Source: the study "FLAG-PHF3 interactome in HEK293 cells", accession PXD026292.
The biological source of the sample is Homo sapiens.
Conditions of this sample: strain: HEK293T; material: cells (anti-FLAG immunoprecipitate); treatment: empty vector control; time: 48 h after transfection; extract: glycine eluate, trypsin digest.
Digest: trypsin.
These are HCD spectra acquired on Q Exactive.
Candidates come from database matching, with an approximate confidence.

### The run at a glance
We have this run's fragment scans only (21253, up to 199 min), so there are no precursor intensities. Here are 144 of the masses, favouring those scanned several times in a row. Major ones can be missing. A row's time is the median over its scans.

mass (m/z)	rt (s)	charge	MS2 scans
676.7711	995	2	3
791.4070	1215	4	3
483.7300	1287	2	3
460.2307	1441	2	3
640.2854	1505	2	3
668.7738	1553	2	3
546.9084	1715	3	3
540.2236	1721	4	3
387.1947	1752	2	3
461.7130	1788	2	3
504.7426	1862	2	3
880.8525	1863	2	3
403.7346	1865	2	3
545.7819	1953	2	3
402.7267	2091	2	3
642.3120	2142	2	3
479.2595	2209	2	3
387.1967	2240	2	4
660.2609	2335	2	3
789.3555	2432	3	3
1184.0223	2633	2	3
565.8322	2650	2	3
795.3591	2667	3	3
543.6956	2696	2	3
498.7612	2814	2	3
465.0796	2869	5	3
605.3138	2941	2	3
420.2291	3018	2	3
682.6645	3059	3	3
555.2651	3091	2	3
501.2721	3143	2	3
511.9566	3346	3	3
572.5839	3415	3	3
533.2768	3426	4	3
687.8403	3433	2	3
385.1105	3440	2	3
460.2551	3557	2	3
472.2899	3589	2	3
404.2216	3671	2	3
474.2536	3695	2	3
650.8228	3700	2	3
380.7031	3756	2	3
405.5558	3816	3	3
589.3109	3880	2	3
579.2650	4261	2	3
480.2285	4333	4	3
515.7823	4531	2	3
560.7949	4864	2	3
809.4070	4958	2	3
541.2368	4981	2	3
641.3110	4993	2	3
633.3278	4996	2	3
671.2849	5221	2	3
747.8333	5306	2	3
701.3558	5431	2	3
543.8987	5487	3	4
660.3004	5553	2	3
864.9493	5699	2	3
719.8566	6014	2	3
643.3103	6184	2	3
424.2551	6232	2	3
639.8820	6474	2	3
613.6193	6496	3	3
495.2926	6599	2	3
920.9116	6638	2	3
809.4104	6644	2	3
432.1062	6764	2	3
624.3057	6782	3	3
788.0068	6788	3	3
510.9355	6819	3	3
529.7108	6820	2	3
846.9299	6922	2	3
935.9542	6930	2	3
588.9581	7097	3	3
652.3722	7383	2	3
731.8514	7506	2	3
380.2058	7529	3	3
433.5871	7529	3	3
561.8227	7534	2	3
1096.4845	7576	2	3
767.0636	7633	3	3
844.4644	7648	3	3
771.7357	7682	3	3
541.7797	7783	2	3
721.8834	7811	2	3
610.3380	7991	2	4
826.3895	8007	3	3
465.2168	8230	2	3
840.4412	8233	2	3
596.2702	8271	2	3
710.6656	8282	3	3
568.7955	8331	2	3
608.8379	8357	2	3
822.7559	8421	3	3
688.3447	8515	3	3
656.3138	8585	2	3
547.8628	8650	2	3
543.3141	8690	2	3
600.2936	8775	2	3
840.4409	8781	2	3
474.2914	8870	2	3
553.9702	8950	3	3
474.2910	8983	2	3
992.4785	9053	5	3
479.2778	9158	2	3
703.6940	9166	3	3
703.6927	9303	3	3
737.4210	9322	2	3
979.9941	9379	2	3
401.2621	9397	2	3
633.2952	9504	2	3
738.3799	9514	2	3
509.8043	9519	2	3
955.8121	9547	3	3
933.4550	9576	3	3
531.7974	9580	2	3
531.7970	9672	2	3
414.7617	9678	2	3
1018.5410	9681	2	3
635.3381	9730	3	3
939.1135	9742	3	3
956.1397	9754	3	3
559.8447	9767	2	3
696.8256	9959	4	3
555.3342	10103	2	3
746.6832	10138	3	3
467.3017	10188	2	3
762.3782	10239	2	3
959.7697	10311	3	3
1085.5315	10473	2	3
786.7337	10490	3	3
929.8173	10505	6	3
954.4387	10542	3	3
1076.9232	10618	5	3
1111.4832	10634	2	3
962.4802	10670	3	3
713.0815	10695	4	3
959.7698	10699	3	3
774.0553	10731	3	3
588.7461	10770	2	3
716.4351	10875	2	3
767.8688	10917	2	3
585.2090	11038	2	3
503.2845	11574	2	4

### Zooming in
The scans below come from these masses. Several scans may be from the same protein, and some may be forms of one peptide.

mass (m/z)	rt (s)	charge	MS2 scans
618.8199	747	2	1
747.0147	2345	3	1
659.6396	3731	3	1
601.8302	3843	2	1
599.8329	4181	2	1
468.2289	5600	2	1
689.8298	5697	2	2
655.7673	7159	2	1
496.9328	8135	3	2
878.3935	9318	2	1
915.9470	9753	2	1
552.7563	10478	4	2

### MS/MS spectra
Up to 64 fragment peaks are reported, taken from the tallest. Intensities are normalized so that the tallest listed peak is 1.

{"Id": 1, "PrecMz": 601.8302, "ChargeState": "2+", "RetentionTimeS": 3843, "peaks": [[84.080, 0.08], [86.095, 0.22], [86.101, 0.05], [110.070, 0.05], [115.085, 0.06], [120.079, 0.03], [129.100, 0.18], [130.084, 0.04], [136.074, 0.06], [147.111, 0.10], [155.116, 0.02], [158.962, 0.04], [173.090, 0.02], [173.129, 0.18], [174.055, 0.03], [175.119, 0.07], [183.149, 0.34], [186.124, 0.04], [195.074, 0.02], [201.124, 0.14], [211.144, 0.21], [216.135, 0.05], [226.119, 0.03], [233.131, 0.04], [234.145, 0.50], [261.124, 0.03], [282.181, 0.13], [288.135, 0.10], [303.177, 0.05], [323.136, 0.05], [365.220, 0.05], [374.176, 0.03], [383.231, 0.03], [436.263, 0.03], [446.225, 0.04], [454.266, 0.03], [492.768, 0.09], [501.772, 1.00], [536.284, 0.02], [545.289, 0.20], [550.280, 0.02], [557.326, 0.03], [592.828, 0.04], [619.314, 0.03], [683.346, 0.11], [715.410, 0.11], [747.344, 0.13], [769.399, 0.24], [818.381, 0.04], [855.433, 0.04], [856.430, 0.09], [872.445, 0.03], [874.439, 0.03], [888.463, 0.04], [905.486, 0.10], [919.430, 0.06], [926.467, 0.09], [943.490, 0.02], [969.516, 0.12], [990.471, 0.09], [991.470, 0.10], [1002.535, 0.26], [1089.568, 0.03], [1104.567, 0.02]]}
Top candidate: LSPW[Trp->Kynurenin]IRPDSK
Est. probability: 0.90
Competing matches: n/a
Source protein: Protein arginine N-methyltransferase 5 (PRMT5, O14744)
Annotation: 84.080 is immonium K-NH3, 86.095 is immonium L/I, 130.084 is y1-NH3, 147.111 is y1, 173.129 is a2, 201.124 is b2, 216.135 is y2-H2O, 234.145 is y2, 288.135 is int. PW[Trp->Kynurenin], 446.225 is y4, 492.768 is y8-H2O(2+), 501.772 is y8(2+), 536.284 is y9-H2O(2+), 545.289 is y9(2+), 592.828 is precursor-H2O(2+), 715.410 is y6, 769.399 is int. PW[Trp->Kynurenin]IRPD, 888.463 is y7-NH3, 905.486 is y7, 969.516 is b8, 1002.535 is y8, 1089.568 is y9

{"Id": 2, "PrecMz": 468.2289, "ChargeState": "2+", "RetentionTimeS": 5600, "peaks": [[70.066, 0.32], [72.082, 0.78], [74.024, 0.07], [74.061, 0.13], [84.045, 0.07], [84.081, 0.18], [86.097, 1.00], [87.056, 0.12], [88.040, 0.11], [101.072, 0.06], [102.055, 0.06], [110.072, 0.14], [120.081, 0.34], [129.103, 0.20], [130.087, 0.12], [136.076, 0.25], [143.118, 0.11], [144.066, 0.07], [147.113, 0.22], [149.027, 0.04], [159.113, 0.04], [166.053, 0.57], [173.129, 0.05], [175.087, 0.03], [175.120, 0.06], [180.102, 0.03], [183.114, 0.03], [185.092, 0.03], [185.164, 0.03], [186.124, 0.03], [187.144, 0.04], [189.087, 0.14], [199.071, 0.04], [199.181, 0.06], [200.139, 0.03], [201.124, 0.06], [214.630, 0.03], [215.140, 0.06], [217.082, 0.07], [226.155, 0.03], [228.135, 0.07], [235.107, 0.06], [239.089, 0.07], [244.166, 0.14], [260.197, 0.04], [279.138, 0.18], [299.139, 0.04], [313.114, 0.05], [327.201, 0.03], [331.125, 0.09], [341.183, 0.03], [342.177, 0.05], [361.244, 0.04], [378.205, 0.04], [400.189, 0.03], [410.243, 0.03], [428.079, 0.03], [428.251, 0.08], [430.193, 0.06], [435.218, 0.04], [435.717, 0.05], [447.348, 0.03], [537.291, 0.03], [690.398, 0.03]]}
Top candidate: DTNVQVLM[Oxidation]
Est. probability: 0.99
Competing matches: n/a
Source protein: Protein arginine N-methyltransferase 5 (PRMT5, O14744)
Annotation: 72.082 is immonium V, 74.061 is immonium T, 84.045 is immonium Q-NH3, 86.097 is immonium L/I, 87.056 is immonium N, 88.040 is a1, 101.072 is immonium Q, 102.055 is y1-CH4SO, 166.053 is y1, 189.087 is a2, 199.071 is b2-H2O, 200.139 is int. VQ-CO, 215.140 is y2-CH4SO, 217.082 is b2, 228.135 is int. VQ, 279.138 is y2, 313.114 is b3-H2O, 327.201 is int. VQV, 331.125 is b3, 342.177 is int. NVQ, 378.205 is y3, 430.193 is b4

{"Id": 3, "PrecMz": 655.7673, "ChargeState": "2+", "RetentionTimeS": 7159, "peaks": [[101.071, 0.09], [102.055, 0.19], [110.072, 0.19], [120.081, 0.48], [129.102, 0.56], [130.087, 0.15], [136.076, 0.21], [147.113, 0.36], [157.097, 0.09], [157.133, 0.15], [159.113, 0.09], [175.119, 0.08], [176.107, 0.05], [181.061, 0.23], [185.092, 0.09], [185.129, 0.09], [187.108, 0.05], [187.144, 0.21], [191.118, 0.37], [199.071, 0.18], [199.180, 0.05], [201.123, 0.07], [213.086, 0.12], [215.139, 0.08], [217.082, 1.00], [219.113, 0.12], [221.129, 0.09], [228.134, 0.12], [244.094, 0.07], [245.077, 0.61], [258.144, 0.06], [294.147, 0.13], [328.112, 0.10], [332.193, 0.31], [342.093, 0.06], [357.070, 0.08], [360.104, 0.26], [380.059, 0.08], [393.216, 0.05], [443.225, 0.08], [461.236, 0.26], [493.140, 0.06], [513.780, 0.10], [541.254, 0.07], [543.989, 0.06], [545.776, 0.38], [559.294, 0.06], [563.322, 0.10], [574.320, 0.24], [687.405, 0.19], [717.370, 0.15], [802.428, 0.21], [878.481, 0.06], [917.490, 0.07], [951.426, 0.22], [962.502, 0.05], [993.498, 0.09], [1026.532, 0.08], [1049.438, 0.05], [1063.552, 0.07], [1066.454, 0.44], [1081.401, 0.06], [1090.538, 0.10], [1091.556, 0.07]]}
Top candidate: DEDC[Methylthio]DLLEGQK
Est. probability: 0.99
Competing matches: n/a
Source protein: Protein odr-4 homolog (ODR4, Q5SWX8)
Annotation: 101.071 is immonium Q, 102.055 is immonium E, 129.102 is y1-H2O, 130.087 is y1-NH3, 147.113 is y1, 217.082 is a2, 245.077 is b2, 258.144 is y2-NH3, 332.193 is y3, 342.093 is b3-H2O, 360.104 is b3, 380.059 is int. DC[Methylthio]D, 443.225 is y4-H2O, 461.236 is y4, 493.140 is int. DC[Methylthio]DL, 574.320 is y5, 687.405 is y6, 802.428 is y7, 951.426 is y8, 1066.454 is y9

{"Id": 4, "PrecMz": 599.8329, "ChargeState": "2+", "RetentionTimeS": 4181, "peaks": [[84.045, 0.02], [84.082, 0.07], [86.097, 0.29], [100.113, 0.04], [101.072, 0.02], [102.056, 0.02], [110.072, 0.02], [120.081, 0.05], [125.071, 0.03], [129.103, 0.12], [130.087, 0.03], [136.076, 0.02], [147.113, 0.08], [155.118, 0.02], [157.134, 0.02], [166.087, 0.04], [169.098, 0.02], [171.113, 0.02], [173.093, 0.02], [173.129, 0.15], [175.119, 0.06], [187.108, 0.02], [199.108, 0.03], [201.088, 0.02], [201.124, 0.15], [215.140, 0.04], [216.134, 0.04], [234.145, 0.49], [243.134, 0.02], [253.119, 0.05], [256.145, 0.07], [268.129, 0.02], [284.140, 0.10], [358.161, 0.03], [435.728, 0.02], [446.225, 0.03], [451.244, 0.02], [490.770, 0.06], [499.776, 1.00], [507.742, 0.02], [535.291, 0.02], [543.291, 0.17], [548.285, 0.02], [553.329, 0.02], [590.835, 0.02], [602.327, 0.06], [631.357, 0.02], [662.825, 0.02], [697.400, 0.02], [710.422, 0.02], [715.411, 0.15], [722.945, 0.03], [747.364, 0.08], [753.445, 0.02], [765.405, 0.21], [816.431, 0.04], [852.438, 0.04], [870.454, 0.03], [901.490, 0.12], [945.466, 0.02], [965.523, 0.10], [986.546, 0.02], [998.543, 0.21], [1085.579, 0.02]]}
Compared with scan 1, the neutral mass is about 3.99 Da lighter. Shared peaks include that scan's b2, y1, y2, y4 and y6. Shifted by that mass, divided by the ion's charge: that scan's b8 to 965.523, y7 to 901.490, y8 to 998.543, y8(2+) to 499.776, y9 to 1085.579.
Top candidate: LSPWIRPDSK
Est. probability: 0.99
Competing matches: n/a
Source protein: Protein arginine N-methyltransferase 5 (PRMT5, O14744)
Annotation: 84.082 is immonium K-NH3, 86.097 is immonium L/I, 129.103 is y1-H2O, 130.087 is y1-NH3, 147.113 is y1, 173.129 is a2, 201.124 is b2, 216.134 is y2-H2O, 234.145 is y2, 256.145 is int. PW-CO, 284.140 is int. PW, 446.225 is y4, 451.244 is y7(2+), 490.770 is y8-H2O(2+), 499.776 is y8(2+), 543.291 is y9(2+), 553.329 is int. PWIR, 602.327 is y5, 697.400 is y6-H2O, 715.411 is y6, 753.445 is b6, 765.405 is int. PWIRPD, 901.490 is y7, 965.523 is b8, 998.543 is y8, 1085.579 is y9

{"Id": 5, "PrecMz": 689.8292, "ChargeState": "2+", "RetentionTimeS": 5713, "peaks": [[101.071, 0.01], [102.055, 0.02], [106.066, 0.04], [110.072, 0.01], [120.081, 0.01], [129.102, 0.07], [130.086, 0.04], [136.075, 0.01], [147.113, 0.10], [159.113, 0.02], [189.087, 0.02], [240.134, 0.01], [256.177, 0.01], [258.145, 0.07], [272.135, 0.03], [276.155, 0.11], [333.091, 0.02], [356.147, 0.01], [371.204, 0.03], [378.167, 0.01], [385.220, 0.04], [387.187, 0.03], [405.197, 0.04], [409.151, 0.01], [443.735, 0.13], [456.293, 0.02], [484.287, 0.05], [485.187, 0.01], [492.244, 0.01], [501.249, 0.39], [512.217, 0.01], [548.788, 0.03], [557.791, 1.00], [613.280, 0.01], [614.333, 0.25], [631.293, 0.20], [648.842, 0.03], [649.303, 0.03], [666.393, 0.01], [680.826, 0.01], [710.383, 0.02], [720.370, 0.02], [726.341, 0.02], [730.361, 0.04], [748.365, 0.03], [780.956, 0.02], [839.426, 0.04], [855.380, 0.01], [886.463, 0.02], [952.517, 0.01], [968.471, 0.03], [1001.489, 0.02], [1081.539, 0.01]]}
Top candidate: C[Trioxidation]LLDRVPEEEK
Est. probability: 0.90
Competing matches: n/a
Source protein: Protein arginine N-methyltransferase 5 (PRMT5, O14744)
Annotation: 102.055 is immonium E, 129.102 is y1-H2O, 130.086 is y1-NH3, 147.113 is y1, 256.177 is int. RV, 258.145 is y2-H2O, 272.135 is int. DR, 276.155 is y2, 356.147 is int. PEE, 371.204 is int. DRV, 378.167 is b3, 385.220 is int. LDR, 387.187 is y3-H2O, 405.197 is y3, 443.735 is y7(2+), 484.287 is int. LDRV, 485.187 is int. PEEE, 492.244 is y8-H2O(2+), 501.249 is y8(2+), 548.788 is y9-H2O(2+), 557.791 is y9(2+), 613.280 is y5-H2O, 614.333 is y10(2+), 631.293 is y5, 649.303 is b5, 680.826 is precursor-H2O(2+), 720.370 is a6, 730.361 is y6, 748.365 is b6, 886.463 is y7, 1001.489 is y8

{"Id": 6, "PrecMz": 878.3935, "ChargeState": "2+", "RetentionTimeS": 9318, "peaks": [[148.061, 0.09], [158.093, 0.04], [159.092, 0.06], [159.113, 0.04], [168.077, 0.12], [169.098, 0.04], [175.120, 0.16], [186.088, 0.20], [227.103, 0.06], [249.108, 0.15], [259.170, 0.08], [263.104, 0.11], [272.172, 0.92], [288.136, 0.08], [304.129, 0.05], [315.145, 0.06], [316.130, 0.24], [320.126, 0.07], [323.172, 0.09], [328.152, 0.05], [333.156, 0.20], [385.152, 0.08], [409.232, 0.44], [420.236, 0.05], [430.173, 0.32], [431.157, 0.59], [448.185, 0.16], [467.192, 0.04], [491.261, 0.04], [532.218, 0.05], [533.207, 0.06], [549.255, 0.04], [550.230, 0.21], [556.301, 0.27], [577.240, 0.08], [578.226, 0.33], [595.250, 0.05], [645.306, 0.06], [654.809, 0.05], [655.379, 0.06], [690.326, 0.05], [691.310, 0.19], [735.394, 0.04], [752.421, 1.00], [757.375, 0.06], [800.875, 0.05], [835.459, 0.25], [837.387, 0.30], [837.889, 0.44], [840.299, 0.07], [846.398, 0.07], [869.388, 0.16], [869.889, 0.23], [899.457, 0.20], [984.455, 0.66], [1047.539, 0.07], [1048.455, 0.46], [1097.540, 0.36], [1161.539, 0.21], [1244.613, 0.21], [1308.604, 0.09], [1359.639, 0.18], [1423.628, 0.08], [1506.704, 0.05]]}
Top candidate: QGFDFLC[Methylthio]M[Oxidation]PVFHPR
Est. probability: 0.99
Competing matches: n/a
Source protein: Protein arginine N-methyltransferase 5 (PRMT5, O14744)
Annotation: 158.093 is a2, 168.077 is b2-H2O, 175.120 is y1, 186.088 is b2, 263.104 is int. FD, 272.172 is y2, 315.145 is b3-H2O, 316.130 is b3-NH3, 320.126 is int. GFD, 333.156 is b3, 409.232 is y3, 430.173 is b4-H2O, 431.157 is b4-NH3, 448.185 is b4, 467.192 is int. GFDF, 556.301 is y4, 577.240 is b5-H2O, 578.226 is b5-NH3, 595.250 is b5, 654.809 is y10(2+), 690.326 is b6-H2O, 691.310 is b6-NH3, 735.394 is y6-NH3, 752.421 is y6, 835.459 is y7-CH4SO, 846.398 is precursor-CH4SO(2+), 869.388 is precursor-H2O(2+), 869.889 is precursor-NH3(2+), 899.457 is y7, 984.455 is y8-CH4SO, 1048.455 is y8, 1097.540 is y9-CH4SO, 1161.539 is y9, 1244.613 is y10-CH4SO, 1308.604 is y10, 1359.639 is y11-CH4SO, 1423.628 is y11, 1506.704 is y12-CH4SO

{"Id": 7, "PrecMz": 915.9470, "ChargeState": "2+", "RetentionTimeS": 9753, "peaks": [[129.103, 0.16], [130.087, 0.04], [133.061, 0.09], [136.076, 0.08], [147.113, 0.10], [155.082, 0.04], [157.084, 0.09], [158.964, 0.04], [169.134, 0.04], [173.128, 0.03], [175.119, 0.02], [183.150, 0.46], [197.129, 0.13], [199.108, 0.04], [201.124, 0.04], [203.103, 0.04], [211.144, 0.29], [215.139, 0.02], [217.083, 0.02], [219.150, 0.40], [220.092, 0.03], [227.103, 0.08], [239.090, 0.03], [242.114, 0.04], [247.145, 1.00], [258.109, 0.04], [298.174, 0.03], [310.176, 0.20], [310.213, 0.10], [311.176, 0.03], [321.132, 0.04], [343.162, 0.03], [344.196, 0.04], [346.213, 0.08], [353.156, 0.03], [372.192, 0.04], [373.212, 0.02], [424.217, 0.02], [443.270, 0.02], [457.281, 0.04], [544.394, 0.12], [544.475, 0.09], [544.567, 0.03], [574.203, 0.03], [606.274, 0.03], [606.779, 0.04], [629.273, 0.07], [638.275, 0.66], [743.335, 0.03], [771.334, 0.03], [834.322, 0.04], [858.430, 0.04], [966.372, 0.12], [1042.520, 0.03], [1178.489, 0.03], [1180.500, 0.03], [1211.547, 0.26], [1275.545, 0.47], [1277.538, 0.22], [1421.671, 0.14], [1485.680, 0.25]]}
Top candidate: VFVPLPGSTVM[Oxidation]LC[Methylthio]DYK
Est. probability: 0.99
Competing matches: n/a
Source protein: Protein odr-4 homolog (ODR4, Q5SWX8)
Annotation: 129.103 is y1-H2O, 130.087 is y1-NH3, 136.076 is immonium Y, 147.113 is y1, 155.082 is int. PG, 169.134 is int. VP-CO, 173.128 is int. TV-CO, 183.150 is int. PL-CO, 197.129 is int. VP, 201.124 is int. TV, 211.144 is int. PL, 219.150 is a2, 242.114 is int. PGS, 247.145 is b2, 310.176 is y2, 310.213 is int. VPL, 343.162 is int. PGST, 344.196 is int. FVP, 346.213 is b3, 443.270 is b4, 457.281 is int. FVPL, 574.203 is y4, 606.274 is y11-CH4SO(2+), 629.273 is y11-H2O(2+), 638.275 is y11(2+), 834.322 is y6, 1178.489 is y10, 1211.547 is y11-CH4SO, 1275.545 is y11, 1485.680 is y13

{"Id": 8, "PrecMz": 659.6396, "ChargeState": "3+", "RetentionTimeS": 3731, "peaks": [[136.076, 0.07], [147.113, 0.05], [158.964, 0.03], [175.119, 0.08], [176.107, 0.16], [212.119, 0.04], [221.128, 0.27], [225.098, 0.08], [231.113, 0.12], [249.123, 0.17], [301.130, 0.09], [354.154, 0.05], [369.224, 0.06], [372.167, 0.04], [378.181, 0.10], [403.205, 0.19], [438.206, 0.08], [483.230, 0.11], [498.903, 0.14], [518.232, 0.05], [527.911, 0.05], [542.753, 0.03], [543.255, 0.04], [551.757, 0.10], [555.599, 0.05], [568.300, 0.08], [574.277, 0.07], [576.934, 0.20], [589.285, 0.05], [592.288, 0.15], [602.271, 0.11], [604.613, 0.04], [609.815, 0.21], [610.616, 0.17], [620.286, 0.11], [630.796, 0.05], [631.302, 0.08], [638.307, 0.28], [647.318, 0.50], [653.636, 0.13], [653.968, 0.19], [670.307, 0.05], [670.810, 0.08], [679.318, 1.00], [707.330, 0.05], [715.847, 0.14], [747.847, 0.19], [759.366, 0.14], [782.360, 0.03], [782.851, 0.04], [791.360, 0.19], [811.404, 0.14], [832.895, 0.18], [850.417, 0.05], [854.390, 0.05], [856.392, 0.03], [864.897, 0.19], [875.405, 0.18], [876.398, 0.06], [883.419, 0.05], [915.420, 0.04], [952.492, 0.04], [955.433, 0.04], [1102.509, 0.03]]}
Top candidate: FTFSHPNRDPM[Oxidation]IDNNR
Est. probability: 0.98
Competing matches: n/a
Source protein: Protein arginine N-methyltransferase 5 (PRMT5, O14744)
Annotation: 175.119 is y1, 221.128 is a2, 225.098 is int. SH, 231.113 is b2-H2O, 249.123 is b2, 354.154 is int. FSH-H2O, 372.167 is int. FSH, 378.181 is b3-H2O, 403.205 is y3, 438.206 is y7(2+), 483.230 is int. PNRD, 518.232 is y4, 527.911 is y13(3+), 542.753 is b9-H2O(2+), 543.255 is b9-H2O(2+) isotope, 551.757 is b9(2+), 576.934 is y14(3+), 592.288 is a5, 602.271 is b5-H2O, 610.616 is y15(3+), 620.286 is b5, 630.796 is y10(2+), 638.307 is precursor-CH4SO(3+), 647.318 is y11-CH4SO(2+), 653.636 is precursor-H2O(3+), 653.968 is precursor-NH3(3+), 670.307 is y11-H2O(2+), 670.810 is y11-NH3(2+), 679.318 is y11(2+), 715.847 is y12-CH4SO(2+), 747.847 is y12(2+), 759.366 is y13-CH4SO(2+), 782.360 is y13-H2O(2+), 782.851 is y13-NH3(2+), 791.360 is y13(2+), 811.404 is y7-CH4SO, 832.895 is y14-CH4SO(2+), 856.392 is y14-NH3(2+), 864.897 is y14(2+), 875.405 is y7, 883.419 is y15-CH4SO(2+), 915.420 is y15(2+), 1102.509 is b9

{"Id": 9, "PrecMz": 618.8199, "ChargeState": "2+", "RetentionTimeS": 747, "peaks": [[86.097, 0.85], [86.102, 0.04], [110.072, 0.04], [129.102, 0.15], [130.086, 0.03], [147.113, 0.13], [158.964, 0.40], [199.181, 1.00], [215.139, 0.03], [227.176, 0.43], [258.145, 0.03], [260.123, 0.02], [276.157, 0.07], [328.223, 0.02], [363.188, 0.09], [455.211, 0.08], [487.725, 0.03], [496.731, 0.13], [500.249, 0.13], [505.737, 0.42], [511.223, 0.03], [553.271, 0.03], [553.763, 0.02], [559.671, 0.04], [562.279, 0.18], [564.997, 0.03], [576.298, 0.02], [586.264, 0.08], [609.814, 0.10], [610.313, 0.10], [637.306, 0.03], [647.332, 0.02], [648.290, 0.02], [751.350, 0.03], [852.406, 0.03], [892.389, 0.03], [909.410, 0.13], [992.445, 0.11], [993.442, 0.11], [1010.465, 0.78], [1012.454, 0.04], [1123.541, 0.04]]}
Top candidate: IITGTNHHSEK
Est. probability: 0.99
Competing matches: n/a
Source protein: Protein arginine N-methyltransferase 5 (PRMT5, O14744)
Annotation: 86.097 is immonium L/I, 110.072 is immonium H, 129.102 is y1-H2O, 130.086 is y1-NH3, 147.113 is y1, 199.181 is a2, 215.139 is int. IT, 227.176 is b2, 258.145 is y2-H2O, 260.123 is int. TGT, 276.157 is y2, 328.223 is b3, 363.188 is y3, 455.211 is y8(2+), 496.731 is y9-H2O(2+), 500.249 is y4, 505.737 is y9(2+), 553.271 is y10-H2O(2+), 553.763 is y10-NH3(2+), 562.279 is y10(2+), 609.814 is precursor-H2O(2+), 610.313 is precursor-NH3(2+), 637.306 is y5, 751.350 is y6, 852.406 is y7, 892.389 is y8-NH3, 909.410 is y8, 993.442 is y9-NH3, 1010.465 is y9, 1123.541 is y10

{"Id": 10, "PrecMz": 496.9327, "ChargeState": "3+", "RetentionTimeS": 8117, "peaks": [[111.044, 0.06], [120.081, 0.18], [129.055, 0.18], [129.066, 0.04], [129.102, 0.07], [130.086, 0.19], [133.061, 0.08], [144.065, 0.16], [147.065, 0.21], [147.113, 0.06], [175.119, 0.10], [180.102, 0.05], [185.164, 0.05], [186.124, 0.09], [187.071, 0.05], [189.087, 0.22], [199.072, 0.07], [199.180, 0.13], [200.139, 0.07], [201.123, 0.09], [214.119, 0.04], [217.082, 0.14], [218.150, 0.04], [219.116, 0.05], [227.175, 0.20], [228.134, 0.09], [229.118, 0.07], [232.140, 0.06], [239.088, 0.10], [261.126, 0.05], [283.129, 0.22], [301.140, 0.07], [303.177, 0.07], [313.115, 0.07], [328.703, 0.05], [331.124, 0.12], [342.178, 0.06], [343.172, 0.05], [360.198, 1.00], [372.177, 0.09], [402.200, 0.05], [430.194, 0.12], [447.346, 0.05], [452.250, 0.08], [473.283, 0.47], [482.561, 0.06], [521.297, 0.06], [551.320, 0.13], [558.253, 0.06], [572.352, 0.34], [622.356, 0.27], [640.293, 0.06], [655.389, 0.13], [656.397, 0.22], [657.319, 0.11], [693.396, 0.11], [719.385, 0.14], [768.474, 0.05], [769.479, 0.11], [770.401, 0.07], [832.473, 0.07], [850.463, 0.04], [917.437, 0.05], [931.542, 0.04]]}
Against scan 2, the neutral mass is about 553.33 Da heavier. The peaks in common include scan 2's b2, b3 and b4. Shifted by that mass: that scan's y1 to 719.385 (y7 here), y2 to 832.473 (y8 here), y3 to 931.542 (y9 here).
Top candidate: DTNVQVLM[Oxidation]VLGAGR
Est. probability: 0.99
Competing matches: n/a
Source protein: Protein arginine N-methyltransferase 5 (PRMT5, O14744)
Annotation: 129.066 is int. GA, 175.119 is y1, 186.124 is int. NV-CO, 189.087 is a2, 199.072 is b2-H2O, 200.139 is int. VQ-CO, 214.119 is int. NV, 217.082 is b2, 228.134 is int. VQ, 232.140 is y2, 261.126 is int. LM[Oxidation], 303.177 is y3, 313.115 is b3-H2O, 331.124 is b3, 342.178 is int. NVQ, 343.172 is y4-NH3, 360.198 is y4, 402.200 is a4, 430.194 is b4, 473.283 is y5, 558.253 is b5, 572.352 is y6, 640.293 is b6-NH3, 655.389 is y7-CH4SO, 657.319 is b6, 719.385 is y7, 768.474 is y8-CH4SO, 770.401 is b7, 832.473 is y8, 917.437 is b8, 931.542 is y9

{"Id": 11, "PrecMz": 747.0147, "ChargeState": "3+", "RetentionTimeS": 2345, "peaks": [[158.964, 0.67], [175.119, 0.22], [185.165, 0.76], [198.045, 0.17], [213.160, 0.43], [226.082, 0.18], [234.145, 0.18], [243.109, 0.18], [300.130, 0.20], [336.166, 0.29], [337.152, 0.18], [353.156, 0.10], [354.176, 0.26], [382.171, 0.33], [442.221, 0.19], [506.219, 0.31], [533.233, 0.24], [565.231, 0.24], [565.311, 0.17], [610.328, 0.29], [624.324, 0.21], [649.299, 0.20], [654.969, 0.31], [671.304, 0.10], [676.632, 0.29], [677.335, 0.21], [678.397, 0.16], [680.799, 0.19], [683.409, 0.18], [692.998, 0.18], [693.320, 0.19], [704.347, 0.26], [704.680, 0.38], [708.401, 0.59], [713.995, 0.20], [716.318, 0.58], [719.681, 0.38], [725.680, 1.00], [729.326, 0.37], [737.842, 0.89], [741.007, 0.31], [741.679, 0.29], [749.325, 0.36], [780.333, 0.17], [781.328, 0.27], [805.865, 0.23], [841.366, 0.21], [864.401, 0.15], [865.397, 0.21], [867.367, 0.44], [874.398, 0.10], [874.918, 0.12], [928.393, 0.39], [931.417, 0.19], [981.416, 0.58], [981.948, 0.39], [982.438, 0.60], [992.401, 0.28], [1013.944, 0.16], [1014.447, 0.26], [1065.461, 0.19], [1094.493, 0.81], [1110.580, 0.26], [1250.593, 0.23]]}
Top candidate: VLTNHIHTGHHSSM[Oxidation]FW[Dioxidation]MR
Est. probability: 0.20
Competing matches: VLTNHIHTGHHSSM[Oxidation]FWM[Dioxidation]R 0.15
These differ only in where the modification sits.
Source protein: Protein arginine N-methyltransferase 5 (PRMT5, O14744), if the peptide is right
Annotation (top candidate): 175.119 is y1, 185.165 is a2, 213.160 is b2, 506.219 is y3-H2O, 533.233 is y8-CH4SO(2+), 565.231 is y8(2+), 565.311 is b5, 624.324 is b11(2+), 671.304 is y4, 678.397 is b6, 713.995 is y17(3+), 725.680 is precursor-CH4SO(3+), 741.007 is precursor-H2O(3+), 749.325 is y12-CH4SO(2+), 781.328 is y12(2+), 841.366 is y6-CH4SO, 981.948 is y16-CH4SO(2+), 992.401 is y7, 1013.944 is y16(2+), 1014.447 is y16(2+) isotope, 1065.461 is y8-CH4SO, 1110.580 is b10

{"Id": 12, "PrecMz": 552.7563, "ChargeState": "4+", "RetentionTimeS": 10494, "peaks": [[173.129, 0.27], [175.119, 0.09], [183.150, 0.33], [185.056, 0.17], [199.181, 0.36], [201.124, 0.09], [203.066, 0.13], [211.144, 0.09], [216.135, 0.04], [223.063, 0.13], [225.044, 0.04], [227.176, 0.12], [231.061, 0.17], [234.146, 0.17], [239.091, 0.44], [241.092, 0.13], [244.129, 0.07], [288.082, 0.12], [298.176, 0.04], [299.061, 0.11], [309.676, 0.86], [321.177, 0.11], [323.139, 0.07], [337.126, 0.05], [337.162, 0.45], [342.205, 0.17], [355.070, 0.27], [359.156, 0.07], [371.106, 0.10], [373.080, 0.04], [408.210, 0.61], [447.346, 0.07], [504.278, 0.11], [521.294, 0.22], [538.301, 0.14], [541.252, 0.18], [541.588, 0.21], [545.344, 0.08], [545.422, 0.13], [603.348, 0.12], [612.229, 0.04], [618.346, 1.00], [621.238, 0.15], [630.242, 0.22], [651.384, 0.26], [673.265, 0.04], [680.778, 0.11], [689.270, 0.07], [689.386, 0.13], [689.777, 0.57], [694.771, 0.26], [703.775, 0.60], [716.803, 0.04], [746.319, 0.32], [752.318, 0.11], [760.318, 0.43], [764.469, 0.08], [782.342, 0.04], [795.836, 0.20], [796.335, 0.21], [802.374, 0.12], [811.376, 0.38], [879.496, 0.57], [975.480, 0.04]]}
Top candidate: DDGVSIPGEYTSFLAPISSSK and a calcium ion in place of two protons (+37.947 Da), position not fixed by the fragments
Est. probability: 0.40
Competing matches: n/a
Source protein: Protein arginine N-methyltransferase 5 (PRMT5, O14744), if the peptide is right
Annotation: 203.066 is a2, 216.135 is y2-H2O, 231.061 is b2, 234.146 is y2, 244.129 is int. GVS, 288.082 is b3, 298.176 is int. SIP, 309.676 is y6(2+), 321.177 is y3, 359.156 is int. DGVS, 408.210 is y4, 521.294 is y5, 618.346 is y6, 689.386 is y7, 802.374 is y15-H2O(2+), 811.376 is y15(2+)

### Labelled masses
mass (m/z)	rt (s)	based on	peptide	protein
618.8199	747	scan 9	IITGTNHHSEK	PRMT5
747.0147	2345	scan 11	VLTNHIHTGHHSSM[Oxidation]FW[Dioxidation]MR (only a guess)	PRMT5, if the peptide is right
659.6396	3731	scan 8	FTFSHPNRDPM[Oxidation]IDNNR	PRMT5
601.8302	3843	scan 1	LSPW[Trp->Kynurenin]IRPDSK	PRMT5
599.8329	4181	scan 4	LSPWIRPDSK	PRMT5
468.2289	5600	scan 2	DTNVQVLM[Oxidation]	PRMT5
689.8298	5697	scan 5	C[Trioxidation]LLDRVPEEEK	PRMT5
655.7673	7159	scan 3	DEDC[Methylthio]DLLEGQK	ODR4
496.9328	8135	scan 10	DTNVQVLM[Oxidation]VLGAGR	PRMT5
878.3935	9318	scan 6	QGFDFLC[Methylthio]M[Oxidation]PVFHPR	PRMT5
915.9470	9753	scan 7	VFVPLPGSTVM[Oxidation]LC[Methylthio]DYK	ODR4
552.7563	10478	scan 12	DDGVSIPGEYTSFLAPISSSK + a calcium ion in place of two protons (+37.947 Da) (site open) (only a guess)	PRMT5, if the peptide is right

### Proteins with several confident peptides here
- Scans 1, 2, 4, 5, 6, 8, 9 and 10: 7 peptides of Protein arginine N-methyltransferase 5 (PRMT5, O14744). These scans cover residues 36-49, 86-95, 265-275, 344-368 and 519-534 of its 637 residues. Scans 11 and 12 may belong here too.
- Scans 3 and 7: 2 peptides of Protein odr-4 homolog (ODR4, Q5SWX8). These scans cover residues 228-238 and 346-361 of its 454 residues.